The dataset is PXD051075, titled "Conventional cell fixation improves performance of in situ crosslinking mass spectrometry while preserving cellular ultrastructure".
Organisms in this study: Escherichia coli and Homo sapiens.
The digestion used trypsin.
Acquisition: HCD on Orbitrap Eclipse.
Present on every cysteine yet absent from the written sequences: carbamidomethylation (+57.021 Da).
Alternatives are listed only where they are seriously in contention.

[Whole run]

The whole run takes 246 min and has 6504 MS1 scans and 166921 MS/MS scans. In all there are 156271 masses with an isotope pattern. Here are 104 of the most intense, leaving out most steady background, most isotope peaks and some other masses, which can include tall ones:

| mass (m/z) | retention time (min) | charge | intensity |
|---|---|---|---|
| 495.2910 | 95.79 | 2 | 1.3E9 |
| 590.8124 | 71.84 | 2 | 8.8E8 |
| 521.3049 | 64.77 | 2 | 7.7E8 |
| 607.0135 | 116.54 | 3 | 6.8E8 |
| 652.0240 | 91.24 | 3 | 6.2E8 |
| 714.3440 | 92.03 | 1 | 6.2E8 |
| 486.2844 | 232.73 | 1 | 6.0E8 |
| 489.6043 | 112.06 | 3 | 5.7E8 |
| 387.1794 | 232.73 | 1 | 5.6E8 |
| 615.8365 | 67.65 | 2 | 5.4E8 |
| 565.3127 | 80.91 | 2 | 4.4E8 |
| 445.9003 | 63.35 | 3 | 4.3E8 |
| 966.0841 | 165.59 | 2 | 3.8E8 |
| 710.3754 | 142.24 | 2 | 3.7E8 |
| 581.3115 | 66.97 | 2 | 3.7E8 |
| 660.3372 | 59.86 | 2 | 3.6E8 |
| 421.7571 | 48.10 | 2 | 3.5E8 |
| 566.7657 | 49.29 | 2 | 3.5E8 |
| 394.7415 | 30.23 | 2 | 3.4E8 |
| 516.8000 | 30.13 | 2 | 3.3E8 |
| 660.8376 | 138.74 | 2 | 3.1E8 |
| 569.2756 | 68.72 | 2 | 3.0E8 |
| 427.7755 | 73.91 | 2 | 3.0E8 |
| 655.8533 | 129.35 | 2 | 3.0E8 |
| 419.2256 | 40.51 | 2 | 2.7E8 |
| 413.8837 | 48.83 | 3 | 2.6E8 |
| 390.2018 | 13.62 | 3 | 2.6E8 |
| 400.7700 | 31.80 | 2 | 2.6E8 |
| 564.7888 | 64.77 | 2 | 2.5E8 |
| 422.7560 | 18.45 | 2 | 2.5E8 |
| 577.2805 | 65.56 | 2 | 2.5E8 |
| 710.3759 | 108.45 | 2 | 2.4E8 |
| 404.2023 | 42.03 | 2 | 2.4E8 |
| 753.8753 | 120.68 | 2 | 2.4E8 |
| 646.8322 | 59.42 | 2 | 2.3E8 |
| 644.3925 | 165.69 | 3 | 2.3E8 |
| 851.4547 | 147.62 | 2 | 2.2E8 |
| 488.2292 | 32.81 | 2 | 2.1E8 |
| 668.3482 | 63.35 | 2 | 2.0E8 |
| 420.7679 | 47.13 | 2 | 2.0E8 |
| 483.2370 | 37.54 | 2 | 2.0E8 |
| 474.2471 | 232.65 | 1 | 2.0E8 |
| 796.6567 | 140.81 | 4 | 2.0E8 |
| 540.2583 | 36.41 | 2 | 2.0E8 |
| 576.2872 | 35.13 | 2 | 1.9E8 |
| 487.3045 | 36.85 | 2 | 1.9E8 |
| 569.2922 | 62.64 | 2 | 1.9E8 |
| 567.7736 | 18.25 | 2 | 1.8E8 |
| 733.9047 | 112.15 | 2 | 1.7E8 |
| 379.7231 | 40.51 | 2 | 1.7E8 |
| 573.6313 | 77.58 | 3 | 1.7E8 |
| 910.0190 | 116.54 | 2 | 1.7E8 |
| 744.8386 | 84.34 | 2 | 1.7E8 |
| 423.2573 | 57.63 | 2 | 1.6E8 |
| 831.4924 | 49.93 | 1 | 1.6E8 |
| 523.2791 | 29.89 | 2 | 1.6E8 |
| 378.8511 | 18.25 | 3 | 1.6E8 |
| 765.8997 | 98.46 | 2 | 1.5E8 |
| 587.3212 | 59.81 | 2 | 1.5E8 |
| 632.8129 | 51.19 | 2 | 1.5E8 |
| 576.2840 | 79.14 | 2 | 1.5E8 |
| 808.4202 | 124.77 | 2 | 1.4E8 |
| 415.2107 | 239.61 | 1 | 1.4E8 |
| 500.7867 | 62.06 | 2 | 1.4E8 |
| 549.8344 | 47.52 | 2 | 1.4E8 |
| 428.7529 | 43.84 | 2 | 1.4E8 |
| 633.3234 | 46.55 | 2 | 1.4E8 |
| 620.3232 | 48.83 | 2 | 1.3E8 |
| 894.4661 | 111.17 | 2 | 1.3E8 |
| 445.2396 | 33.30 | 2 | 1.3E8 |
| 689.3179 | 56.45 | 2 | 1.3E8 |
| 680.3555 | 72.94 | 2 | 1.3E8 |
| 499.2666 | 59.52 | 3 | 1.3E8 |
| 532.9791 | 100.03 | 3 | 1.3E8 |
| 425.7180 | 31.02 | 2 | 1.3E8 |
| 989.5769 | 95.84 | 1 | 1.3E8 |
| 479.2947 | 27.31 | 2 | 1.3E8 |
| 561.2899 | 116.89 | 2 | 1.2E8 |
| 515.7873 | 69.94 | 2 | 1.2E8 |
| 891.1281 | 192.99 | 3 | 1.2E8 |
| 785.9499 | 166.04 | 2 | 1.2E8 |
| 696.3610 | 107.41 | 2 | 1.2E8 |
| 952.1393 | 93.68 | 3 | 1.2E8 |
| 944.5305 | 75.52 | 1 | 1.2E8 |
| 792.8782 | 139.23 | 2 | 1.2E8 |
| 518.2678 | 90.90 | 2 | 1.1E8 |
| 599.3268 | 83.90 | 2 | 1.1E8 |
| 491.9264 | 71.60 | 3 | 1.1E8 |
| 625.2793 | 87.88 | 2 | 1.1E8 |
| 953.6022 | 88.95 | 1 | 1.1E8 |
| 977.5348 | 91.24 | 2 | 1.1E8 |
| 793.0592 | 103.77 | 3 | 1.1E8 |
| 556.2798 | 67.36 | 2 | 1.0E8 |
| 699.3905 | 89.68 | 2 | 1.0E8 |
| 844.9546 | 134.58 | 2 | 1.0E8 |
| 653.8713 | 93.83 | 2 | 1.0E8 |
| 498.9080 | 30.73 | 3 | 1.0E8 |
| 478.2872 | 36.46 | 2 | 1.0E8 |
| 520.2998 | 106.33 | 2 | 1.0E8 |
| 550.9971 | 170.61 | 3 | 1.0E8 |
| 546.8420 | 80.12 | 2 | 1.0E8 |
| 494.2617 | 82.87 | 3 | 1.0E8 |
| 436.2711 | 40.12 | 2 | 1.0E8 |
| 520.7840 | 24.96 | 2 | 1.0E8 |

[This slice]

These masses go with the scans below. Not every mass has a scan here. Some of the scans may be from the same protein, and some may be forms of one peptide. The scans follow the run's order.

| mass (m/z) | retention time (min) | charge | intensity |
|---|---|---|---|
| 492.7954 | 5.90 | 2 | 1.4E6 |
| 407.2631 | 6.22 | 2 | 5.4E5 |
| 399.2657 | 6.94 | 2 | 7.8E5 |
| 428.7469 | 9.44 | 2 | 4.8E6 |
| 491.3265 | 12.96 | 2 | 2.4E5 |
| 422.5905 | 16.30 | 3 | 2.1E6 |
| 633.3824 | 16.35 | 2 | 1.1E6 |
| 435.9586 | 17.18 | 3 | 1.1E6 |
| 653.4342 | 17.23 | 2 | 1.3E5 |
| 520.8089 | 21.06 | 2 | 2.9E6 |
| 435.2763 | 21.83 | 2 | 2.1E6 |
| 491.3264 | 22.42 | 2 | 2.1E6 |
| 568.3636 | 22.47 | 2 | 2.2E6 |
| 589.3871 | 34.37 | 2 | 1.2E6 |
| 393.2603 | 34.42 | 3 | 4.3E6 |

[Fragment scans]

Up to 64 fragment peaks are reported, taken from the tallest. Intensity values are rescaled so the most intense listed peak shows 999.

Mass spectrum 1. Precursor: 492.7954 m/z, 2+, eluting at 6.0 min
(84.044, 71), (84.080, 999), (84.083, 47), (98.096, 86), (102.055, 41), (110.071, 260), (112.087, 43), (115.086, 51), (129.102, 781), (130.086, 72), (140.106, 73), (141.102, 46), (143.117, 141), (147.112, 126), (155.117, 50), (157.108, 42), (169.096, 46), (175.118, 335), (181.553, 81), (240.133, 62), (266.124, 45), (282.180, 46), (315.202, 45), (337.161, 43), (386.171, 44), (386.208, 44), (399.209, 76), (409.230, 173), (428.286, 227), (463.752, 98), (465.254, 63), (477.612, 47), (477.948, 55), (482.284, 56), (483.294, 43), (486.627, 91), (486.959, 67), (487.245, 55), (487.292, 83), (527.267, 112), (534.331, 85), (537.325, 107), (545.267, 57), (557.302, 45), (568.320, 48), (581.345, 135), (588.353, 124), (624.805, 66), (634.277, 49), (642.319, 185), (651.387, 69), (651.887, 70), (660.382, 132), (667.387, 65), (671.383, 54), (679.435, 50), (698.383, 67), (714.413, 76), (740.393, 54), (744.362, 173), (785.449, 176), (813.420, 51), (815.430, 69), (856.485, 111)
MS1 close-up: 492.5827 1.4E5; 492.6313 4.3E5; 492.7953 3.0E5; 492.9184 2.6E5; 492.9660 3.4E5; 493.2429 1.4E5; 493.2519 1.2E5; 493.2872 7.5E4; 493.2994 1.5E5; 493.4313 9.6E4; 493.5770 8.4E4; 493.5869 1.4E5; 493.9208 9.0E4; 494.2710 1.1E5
Identified fragments:
- 147.112: y1 +K
- 428.286: y3 +PK(+56.03)
- 714.413: y7
- 785.449: y8 +A
- 856.485: y9 +A
- 557.302: b7
- 129.102: y1-H2O
- 130.086: y1-NH3
- 84.080: imm(K-NH3)
Suggested sequence: KAAGGATPK(+56.03)K
Certainty: possible

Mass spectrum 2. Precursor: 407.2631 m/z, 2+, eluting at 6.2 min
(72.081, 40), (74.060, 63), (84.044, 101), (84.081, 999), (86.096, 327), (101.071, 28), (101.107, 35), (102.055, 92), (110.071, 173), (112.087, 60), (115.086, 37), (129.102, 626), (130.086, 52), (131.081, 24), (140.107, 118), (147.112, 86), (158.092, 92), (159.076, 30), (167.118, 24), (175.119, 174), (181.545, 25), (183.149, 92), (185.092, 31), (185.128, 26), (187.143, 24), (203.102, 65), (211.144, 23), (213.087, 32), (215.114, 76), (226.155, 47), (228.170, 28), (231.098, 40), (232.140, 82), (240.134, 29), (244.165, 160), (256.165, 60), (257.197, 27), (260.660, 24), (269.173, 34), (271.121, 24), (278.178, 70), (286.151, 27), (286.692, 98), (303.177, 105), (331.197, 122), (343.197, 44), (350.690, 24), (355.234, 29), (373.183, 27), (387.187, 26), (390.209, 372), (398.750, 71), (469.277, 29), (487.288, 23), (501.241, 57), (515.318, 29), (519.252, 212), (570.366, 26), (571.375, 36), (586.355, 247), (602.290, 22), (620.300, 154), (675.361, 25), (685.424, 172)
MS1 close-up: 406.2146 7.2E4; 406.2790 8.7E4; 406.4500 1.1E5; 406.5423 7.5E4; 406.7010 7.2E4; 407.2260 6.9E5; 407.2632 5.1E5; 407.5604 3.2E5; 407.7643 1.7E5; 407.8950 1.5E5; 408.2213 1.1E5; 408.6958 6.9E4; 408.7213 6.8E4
Identified fragments:
- 147.112: y1 +K
- 244.165: y2 +P
- 331.197: y3 +S
- 515.318: y4 +K(+56.03)
- 586.355: y5 +A
- 685.424: y6 +V
- 228.170: b2 +KV
- 129.102: y1-H2O
- 130.086: y1-NH3
- 226.155: y2-H2O
- 211.144: b2-NH3
- 101.107: a1
- 398.750: prec-NH3++
- 72.081: imm(V)
- 84.081: imm(K-NH3)
Suggested sequence: KVAK(+56.03)SPK
Certainty: probable

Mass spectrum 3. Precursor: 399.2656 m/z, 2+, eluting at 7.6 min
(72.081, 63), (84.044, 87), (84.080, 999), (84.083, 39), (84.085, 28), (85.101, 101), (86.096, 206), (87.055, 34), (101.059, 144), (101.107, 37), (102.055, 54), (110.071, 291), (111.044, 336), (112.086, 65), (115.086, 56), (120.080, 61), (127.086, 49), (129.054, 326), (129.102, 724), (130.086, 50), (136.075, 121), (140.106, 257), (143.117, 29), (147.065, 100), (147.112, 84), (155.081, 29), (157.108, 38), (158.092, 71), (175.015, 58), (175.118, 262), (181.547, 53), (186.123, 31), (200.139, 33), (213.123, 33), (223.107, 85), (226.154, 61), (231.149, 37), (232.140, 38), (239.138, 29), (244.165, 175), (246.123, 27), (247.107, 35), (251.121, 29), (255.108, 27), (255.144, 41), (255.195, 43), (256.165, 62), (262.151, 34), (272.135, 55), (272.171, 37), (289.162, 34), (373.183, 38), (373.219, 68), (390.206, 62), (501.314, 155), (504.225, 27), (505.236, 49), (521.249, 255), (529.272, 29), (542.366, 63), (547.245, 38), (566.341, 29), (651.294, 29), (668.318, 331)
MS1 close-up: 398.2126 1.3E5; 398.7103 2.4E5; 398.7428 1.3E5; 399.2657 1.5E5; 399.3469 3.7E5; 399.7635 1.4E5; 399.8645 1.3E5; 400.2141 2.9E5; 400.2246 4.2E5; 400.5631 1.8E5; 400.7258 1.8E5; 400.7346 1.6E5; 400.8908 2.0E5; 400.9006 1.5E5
Identified fragments:
- 147.112: y1 +K
- 244.165: y2 +P
- 542.366: y5 +VAK
- 256.165: b2 +AK(+56.03)
- 129.102: y1-H2O
- 130.086: y1-NH3
- 226.154: y2-H2O
- 239.138: b2-NH3
- 72.081: imm(V)
- 84.080: imm(K-NH3)
- 101.107: imm(K)
Suggested sequence: AK(+56.03)VAKPK
Certainty: unlikely

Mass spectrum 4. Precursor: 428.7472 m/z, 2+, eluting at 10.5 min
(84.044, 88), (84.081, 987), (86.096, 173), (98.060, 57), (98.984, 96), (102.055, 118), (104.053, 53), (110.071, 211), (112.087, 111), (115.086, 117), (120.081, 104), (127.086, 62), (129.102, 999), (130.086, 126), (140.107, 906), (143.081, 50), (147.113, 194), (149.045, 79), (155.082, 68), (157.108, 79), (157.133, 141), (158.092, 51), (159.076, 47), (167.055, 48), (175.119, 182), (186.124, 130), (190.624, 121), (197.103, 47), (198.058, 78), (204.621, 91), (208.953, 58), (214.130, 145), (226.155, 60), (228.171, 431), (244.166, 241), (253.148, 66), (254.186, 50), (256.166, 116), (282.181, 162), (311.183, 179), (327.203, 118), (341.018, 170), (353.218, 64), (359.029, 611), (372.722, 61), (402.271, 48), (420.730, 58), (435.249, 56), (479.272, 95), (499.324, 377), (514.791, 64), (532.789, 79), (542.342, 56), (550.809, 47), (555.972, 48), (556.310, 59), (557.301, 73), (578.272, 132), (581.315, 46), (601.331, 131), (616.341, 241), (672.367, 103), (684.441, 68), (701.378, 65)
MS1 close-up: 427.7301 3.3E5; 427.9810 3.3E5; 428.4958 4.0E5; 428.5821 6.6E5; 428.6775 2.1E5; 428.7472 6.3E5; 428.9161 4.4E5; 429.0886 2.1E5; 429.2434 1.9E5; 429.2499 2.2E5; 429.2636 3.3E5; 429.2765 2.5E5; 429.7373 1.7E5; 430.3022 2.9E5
Identified fragments:
- 147.113: y1 +K
- 244.166: y2 +P
- 601.331: y7
- 672.367: y8 +A
- 256.166: b2 +K(+56.03)A
- 327.203: b3 +A
- 129.102: y1-H2O
- 130.086: y1-NH3
- 226.155: y2-H2O
- 157.133: a1
- 228.171: a2
- 84.081: imm(K-NH3)
Suggested sequence: K(+56.03)AAGGATPK
Certainty: likely

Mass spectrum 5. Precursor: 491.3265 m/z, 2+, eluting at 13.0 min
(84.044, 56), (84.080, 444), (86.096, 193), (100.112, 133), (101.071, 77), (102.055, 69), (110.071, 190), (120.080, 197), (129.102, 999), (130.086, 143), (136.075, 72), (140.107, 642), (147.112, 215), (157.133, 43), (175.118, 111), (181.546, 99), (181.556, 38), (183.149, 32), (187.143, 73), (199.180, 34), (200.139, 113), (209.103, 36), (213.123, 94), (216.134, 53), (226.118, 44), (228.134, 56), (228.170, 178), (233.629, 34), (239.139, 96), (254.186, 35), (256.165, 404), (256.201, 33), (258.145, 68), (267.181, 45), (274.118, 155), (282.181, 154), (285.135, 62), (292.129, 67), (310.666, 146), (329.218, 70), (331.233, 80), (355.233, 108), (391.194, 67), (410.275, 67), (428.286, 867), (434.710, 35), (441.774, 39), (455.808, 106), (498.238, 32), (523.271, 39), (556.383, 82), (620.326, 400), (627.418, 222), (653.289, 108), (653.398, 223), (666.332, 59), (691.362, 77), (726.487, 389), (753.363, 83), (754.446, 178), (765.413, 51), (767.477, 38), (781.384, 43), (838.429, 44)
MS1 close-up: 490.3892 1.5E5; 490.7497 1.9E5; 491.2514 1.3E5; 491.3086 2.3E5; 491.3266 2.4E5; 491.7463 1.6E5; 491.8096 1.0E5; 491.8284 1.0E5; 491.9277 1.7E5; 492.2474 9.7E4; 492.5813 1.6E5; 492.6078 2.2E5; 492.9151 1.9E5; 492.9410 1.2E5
Identified fragments:
- 147.112: y1 +K
- 331.233: y2 +K(+56.03)
- 428.286: y3 +P
- 556.383: y4 +K
- 627.418: y5 +A
- 726.487: y6 +V
- 455.808: y7++ +K(+56.03)
- 256.165: b2 +AK(+56.03)
- 355.233: b3 +V
- 129.102: y1-H2O
- 130.086: y1-NH3
- 410.275: y3-H2O
- 239.139: b2-NH3
- 228.170: a2
- 84.080: imm(K-NH3)
Suggested sequence: AK(+56.03)VAKPK(+56.03)K
Certainty: probable

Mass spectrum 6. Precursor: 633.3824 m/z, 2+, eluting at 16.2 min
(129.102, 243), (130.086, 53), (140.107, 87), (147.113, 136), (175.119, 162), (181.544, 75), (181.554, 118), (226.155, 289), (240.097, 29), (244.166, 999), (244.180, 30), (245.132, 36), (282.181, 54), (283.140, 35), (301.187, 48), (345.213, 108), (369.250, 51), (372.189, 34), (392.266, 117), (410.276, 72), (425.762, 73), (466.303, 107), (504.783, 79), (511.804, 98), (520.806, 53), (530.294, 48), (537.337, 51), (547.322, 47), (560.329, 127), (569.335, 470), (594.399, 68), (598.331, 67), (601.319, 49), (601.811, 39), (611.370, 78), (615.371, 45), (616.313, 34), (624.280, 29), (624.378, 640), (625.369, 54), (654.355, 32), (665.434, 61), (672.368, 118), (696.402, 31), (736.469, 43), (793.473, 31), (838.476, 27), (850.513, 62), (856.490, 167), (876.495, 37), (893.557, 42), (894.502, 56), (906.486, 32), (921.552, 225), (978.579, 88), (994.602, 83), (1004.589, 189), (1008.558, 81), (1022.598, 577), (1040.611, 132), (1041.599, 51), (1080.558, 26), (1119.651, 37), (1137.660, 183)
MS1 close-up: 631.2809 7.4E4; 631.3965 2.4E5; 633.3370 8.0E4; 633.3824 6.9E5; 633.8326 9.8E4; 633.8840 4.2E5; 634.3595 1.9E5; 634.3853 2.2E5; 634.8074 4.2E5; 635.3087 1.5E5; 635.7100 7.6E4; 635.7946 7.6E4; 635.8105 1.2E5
Identified fragments:
- 147.113: y1 +K
- 244.166: y2 +P
- 345.213: y3 +T
- 530.294: y6 +GGA
- 672.368: y8 +AA
- 856.490: y9 +K(+56.03)
- 1040.611: y10 +K(+56.03)
- 520.806: y10++
- 1137.660: y11 +P
- 569.335: y11++
- 226.155: b2 +KP
- 410.276: b3 +K(+56.03)
- 594.399: b4 +K(+56.03)
- 665.434: b5 +A
- 736.469: b6 +A
- 850.513: b8 +GG
- 425.762: b8++
- 921.552: b9 +A
- 1022.598: b10 +T
- 511.804: b10++
- 1119.651: b11 +P
- 560.329: b11++
- 129.102: y1-H2O
- 130.086: y1-NH3
- 654.355: y8-H2O
- 838.476: y9-H2O
- 392.266: b3-H2O
- 1004.589: b10-H2O
- 893.557: a9
- 994.602: a10
- 624.378: prec-H2O++
- 282.181: internal PK(+56.03)
- 369.250: internal K(+56.03)K(+56.03)
- 466.303: internal PK(+56.03)K(+56.03)
- 537.337: internal PK(+56.03)K(+56.03)A
Suggested sequence: KPK(+56.03)K(+56.03)AAGGATPK
Certainty: probable

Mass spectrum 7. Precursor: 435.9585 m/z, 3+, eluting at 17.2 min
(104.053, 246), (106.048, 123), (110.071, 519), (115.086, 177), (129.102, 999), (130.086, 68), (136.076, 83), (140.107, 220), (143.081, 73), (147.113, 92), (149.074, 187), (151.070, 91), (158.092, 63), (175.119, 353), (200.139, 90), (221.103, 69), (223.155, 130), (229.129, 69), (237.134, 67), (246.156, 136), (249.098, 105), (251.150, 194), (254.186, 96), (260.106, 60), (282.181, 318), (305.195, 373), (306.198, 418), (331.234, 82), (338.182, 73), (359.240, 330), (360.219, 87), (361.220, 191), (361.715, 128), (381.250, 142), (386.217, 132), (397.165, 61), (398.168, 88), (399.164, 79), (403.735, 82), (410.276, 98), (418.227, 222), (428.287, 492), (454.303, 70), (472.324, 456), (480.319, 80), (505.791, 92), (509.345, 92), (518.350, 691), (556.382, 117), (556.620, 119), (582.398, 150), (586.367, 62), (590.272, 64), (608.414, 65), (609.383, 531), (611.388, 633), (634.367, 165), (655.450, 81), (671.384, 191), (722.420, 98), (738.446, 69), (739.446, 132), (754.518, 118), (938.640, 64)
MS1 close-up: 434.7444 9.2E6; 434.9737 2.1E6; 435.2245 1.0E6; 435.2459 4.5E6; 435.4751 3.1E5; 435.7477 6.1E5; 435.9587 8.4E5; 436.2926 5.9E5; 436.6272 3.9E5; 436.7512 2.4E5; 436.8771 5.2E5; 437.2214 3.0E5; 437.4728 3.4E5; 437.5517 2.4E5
Identified fragments:
- 147.113: y1 +K
- 331.234: y2 +K(+56.03)
- 428.287: y3 +P
- 556.382: y4 +K
- 655.450: y5 +V
- 754.518: y6 +V
- 938.640: y7 +K(+56.03)
- 518.350: y8++ +P
- 582.398: y9++ +K
- 143.081: b2 +AA
- 129.102: y1-H2O
- 130.086: y1-NH3
- 410.276: y3-H2O
- 115.086: a2
Suggested sequence: AAKPK(+56.03)VVKPK(+56.03)K
Certainty: probable

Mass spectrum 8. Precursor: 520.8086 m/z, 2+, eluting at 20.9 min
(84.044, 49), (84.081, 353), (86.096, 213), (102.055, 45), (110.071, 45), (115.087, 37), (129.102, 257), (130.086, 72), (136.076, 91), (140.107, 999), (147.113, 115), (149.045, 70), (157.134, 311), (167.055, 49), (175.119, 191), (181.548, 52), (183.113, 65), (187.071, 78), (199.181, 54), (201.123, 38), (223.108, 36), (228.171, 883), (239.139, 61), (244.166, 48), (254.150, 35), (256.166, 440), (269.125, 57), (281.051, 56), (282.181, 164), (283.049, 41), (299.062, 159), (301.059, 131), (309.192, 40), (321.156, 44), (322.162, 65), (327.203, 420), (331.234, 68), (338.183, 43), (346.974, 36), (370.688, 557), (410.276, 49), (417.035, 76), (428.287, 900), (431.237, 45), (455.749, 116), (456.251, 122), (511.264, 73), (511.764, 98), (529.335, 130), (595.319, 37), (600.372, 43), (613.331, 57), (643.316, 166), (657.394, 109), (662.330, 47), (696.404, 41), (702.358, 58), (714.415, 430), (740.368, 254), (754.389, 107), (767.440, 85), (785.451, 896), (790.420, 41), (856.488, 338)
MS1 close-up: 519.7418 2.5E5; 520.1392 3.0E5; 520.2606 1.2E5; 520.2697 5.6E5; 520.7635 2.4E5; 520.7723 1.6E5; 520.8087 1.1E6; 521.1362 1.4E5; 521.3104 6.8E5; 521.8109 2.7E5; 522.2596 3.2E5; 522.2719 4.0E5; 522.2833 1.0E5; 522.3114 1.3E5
Identified fragments:
- 147.113: y1 +K
- 331.234: y2 +K(+56.03)
- 428.287: y3 +P
- 529.335: y4 +T
- 600.372: y5 +A
- 657.394: y6 +G
- 714.415: y7 +G
- 785.451: y8 +A
- 856.488: y9 +A
- 256.166: b2 +K(+56.03)A
- 327.203: b3 +A
- 613.331: b7
- 129.102: y1-H2O
- 130.086: y1-NH3
- 410.276: y3-H2O
- 696.404: y7-H2O
- 767.440: y8-H2O
- 239.139: b2-NH3
- 309.192: b3-H2O
- 595.319: b7-H2O
- 157.134: a1
- 228.171: a2
- 282.181: internal PK(+56.03)
- 84.081: imm(K-NH3)
Suggested sequence: K(+56.03)AAGGATPK(+56.03)K
Certainty: probable

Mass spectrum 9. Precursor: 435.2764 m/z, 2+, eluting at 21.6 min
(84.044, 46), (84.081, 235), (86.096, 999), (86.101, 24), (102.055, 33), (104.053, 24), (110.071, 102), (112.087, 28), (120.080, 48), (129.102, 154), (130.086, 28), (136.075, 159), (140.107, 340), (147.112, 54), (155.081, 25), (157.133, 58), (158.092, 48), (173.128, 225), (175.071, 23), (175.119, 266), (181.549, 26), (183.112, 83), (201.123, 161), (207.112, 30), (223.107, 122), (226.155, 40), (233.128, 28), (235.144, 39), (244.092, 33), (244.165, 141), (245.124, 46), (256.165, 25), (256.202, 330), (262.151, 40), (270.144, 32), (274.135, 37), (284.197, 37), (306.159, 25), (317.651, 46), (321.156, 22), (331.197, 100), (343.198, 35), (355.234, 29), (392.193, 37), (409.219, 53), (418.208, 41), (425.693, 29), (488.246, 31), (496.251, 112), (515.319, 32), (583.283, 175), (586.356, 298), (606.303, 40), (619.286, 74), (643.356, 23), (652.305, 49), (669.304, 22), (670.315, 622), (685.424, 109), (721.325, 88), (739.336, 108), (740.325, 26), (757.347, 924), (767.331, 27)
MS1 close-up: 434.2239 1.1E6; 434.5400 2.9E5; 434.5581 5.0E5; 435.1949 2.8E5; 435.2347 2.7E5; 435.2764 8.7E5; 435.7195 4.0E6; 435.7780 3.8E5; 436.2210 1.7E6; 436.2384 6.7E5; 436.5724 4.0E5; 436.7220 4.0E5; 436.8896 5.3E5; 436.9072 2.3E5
Compared with scan 2, this peptide measures about 56.03 Da heavier. Shared peaks include scan 2's y1, y2, y3, y4, y5 and y6. Moved by the same mass: scan 2's b2 to 284.197.
Identified fragments:
- 147.112: y1 +K
- 244.165: y2 +P
- 331.197: y3 +S
- 515.319: y4 +K(+56.03)
- 586.356: y5 +A
- 685.424: y6 +V
- 284.197: b2 +K(+56.03)V
- 355.234: b3 +A
- 129.102: y1-H2O
- 130.086: y1-NH3
- 226.155: y2-H2O
- 157.133: a1
- 256.202: a2
- 84.081: imm(K-NH3)
Suggested sequence: K(+56.03)VAK(+56.03)SPK
Certainty: likely

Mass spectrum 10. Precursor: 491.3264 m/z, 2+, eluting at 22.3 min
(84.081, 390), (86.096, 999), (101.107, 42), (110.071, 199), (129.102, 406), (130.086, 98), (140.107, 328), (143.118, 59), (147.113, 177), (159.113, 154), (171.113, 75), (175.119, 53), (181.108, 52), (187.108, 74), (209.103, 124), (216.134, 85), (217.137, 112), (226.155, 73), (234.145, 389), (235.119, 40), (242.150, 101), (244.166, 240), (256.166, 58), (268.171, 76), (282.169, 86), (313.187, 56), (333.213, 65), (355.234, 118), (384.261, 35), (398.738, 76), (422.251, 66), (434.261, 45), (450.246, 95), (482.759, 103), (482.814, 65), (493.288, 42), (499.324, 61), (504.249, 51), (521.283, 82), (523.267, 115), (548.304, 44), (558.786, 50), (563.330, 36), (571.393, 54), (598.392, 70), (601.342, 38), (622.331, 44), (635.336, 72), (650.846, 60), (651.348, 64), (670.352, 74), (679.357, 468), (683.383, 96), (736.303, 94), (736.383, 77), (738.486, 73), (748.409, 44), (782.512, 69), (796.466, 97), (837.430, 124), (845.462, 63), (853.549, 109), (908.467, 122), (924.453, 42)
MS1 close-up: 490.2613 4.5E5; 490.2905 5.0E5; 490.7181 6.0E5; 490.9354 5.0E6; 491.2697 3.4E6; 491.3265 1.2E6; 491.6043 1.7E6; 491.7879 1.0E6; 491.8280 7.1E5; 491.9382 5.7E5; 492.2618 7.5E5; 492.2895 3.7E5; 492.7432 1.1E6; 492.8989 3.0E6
Identified fragments:
- 147.113: y1 +K
- 244.166: y2 +P
- 499.324: y4 +AK(+56.03)
- 598.392: y5 +V
- 782.512: y6 +K(+56.03)
- 853.549: y7 +A
- 384.261: b3 +KAK(+56.03)
- 738.486: b6 +VAK(+56.03)
- 129.102: y1-H2O
- 130.086: y1-NH3
- 226.155: y2-H2O
- 101.107: a1
- 482.814: prec-NH3++
- 84.081: imm(K-NH3)
Suggested sequence: KAK(+56.03)VAK(+56.03)PK
Certainty: unlikely

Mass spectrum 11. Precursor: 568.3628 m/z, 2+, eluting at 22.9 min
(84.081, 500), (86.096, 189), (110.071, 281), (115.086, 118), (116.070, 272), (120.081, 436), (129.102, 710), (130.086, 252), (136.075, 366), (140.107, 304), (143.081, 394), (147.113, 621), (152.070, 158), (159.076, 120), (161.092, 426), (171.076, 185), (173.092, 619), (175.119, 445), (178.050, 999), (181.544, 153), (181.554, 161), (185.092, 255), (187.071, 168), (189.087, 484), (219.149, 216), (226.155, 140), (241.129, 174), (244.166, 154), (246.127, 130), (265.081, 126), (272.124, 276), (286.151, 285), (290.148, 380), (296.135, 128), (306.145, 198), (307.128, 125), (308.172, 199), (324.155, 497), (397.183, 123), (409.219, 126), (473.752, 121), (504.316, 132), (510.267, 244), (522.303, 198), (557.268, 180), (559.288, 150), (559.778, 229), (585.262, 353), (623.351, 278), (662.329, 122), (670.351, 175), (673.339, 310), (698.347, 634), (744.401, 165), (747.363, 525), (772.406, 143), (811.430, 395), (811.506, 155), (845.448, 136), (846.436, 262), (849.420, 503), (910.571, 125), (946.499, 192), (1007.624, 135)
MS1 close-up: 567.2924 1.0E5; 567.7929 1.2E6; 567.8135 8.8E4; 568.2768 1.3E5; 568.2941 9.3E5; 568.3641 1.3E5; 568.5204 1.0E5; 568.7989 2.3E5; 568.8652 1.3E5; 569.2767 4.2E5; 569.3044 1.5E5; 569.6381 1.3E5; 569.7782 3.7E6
Identified fragments:
- 147.113: y1 +K
- 244.166: y2 +P
- 811.506: y7
- 910.571: y8 +V
- 1007.624: y9 +P
- 504.316: y9++
- 226.155: b2 +KP
- 129.102: y1-H2O
- 130.086: y1-NH3
- 84.081: imm(K-NH3)
Suggested sequence: KPVGAAK(+56.03)K(+56.03)PK
Certainty: possible

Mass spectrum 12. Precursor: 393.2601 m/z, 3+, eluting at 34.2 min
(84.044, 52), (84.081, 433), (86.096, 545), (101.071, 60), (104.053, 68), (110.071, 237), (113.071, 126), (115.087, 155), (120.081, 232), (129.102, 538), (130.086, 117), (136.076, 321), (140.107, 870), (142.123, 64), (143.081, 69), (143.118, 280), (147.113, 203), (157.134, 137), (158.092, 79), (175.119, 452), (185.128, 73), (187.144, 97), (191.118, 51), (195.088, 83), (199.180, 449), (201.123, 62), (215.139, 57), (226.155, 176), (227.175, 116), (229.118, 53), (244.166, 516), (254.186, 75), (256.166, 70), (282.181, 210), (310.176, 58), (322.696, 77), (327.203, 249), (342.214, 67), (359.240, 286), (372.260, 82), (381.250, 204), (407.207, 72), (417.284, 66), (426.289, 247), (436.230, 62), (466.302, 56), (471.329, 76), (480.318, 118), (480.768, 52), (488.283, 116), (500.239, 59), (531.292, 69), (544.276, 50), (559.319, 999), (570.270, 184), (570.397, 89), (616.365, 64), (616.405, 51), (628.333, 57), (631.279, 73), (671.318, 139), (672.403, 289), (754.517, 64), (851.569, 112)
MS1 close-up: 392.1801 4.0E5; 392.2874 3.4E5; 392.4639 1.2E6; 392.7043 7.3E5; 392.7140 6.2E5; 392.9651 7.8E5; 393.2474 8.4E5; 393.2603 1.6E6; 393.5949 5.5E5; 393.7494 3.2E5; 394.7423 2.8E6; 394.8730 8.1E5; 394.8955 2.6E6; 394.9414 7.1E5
Identified fragments:
- 147.113: y1 +K
- 244.166: y2 +P
- 372.260: y3 +K
- 471.329: y4 +V
- 570.397: y5 +V
- 754.517: y6 +K(+56.03)
- 851.569: y7 +P
- 426.289: y7++
- 143.081: b2 +AA
- 327.203: b3 +K(+56.03)
- 129.102: y1-H2O
- 130.086: y1-NH3
- 226.155: y2-H2O
- 310.176: b3-NH3
- 115.087: a2
- 84.081: imm(K-NH3)
Suggested sequence: AAK(+56.03)PK(+56.03)VVKPK
Certainty: probable

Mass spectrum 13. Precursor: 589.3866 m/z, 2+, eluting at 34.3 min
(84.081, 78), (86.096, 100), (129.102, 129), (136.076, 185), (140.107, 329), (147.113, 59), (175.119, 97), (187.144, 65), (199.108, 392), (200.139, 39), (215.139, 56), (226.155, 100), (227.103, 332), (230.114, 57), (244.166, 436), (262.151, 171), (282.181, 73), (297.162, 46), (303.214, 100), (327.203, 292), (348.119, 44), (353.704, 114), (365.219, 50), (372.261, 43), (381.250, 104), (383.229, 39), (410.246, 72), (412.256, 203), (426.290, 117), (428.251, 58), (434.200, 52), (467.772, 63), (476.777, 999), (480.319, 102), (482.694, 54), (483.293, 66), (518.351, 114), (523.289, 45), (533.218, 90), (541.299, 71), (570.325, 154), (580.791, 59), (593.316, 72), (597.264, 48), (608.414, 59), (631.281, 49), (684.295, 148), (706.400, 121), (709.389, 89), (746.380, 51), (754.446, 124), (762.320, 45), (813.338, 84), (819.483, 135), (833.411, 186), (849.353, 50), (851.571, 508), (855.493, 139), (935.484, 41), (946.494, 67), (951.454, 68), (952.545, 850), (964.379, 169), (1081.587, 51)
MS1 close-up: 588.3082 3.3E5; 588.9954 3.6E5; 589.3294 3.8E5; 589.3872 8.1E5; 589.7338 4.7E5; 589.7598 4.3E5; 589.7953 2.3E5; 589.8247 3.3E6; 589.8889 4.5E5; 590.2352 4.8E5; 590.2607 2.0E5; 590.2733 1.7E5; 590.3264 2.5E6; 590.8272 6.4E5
The same neutral mass as scan 12, in a different charge state and at about the same time. Recurring here: scan 12's b3, y1, y2, y3, y7 and y7++.
Identified fragments:
- 147.113: y1 +K
- 244.166: y2 +P
- 372.261: y3 +K
- 851.571: y7
- 426.290: y7++
- 518.351: y8++ +K(+56.03)
- 327.203: b3 +AAK(+56.03)
- 129.102: y1-H2O
- 226.155: y2-H2O
- 84.081: imm(K-NH3)
Suggested sequence: AAK(+56.03)PK(+56.03)VVKPK
Certainty: probable

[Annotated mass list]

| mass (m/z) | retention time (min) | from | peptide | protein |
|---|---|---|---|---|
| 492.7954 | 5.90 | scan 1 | KAAGGATPK(+56.03)K (only a guess) | H1-2, if the peptide is right |
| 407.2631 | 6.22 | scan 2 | KVAK(+56.03)SPK | H1-2 (or a close relative) |
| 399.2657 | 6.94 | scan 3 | AK(+56.03)VAKPK (only a guess) | H1-2, if the peptide is right |
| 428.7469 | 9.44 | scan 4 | K(+56.03)AAGGATPK (uncertain) | H1-2, if the peptide is right |
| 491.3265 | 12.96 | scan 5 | AK(+56.03)VAKPK(+56.03)K | H1-2 |
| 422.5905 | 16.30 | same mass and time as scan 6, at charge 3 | KPK(+56.03)K(+56.03)AAGGATPK | H1-2 |
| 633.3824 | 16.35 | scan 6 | KPK(+56.03)K(+56.03)AAGGATPK | H1-2 |
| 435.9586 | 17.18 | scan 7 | AAKPK(+56.03)VVKPK(+56.03)K | H1-2 |
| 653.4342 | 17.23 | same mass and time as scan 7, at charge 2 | AAKPK(+56.03)VVKPK(+56.03)K | H1-2 |
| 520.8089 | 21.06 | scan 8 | K(+56.03)AAGGATPK(+56.03)K | H1-2 |
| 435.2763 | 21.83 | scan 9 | K(+56.03)VAK(+56.03)SPK (uncertain) | H1-2 (or a close relative), if the peptide is right |
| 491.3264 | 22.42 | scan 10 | KAK(+56.03)VAK(+56.03)PK (only a guess) | H1-2, if the peptide is right |
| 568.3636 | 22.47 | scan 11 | KPVGAAK(+56.03)K(+56.03)PK (only a guess) | H1-2, if the peptide is right |
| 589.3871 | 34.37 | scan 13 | AAK(+56.03)PK(+56.03)VVKPK | H1-2 |
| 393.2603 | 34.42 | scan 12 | AAK(+56.03)PK(+56.03)VVKPK | H1-2 |

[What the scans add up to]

- Scans 2, 5, 6, 7, 8, 12 and 13: 6 peptides of Histone H1.2 (H1-2, P16403). These scans cover residues 137-149, 169-175, 177-184 and 197-207 of its 213 residues. 1 of the peptides could also come from a close relative. Scans 1, 3, 4, 9, 10 and 11 may belong here too.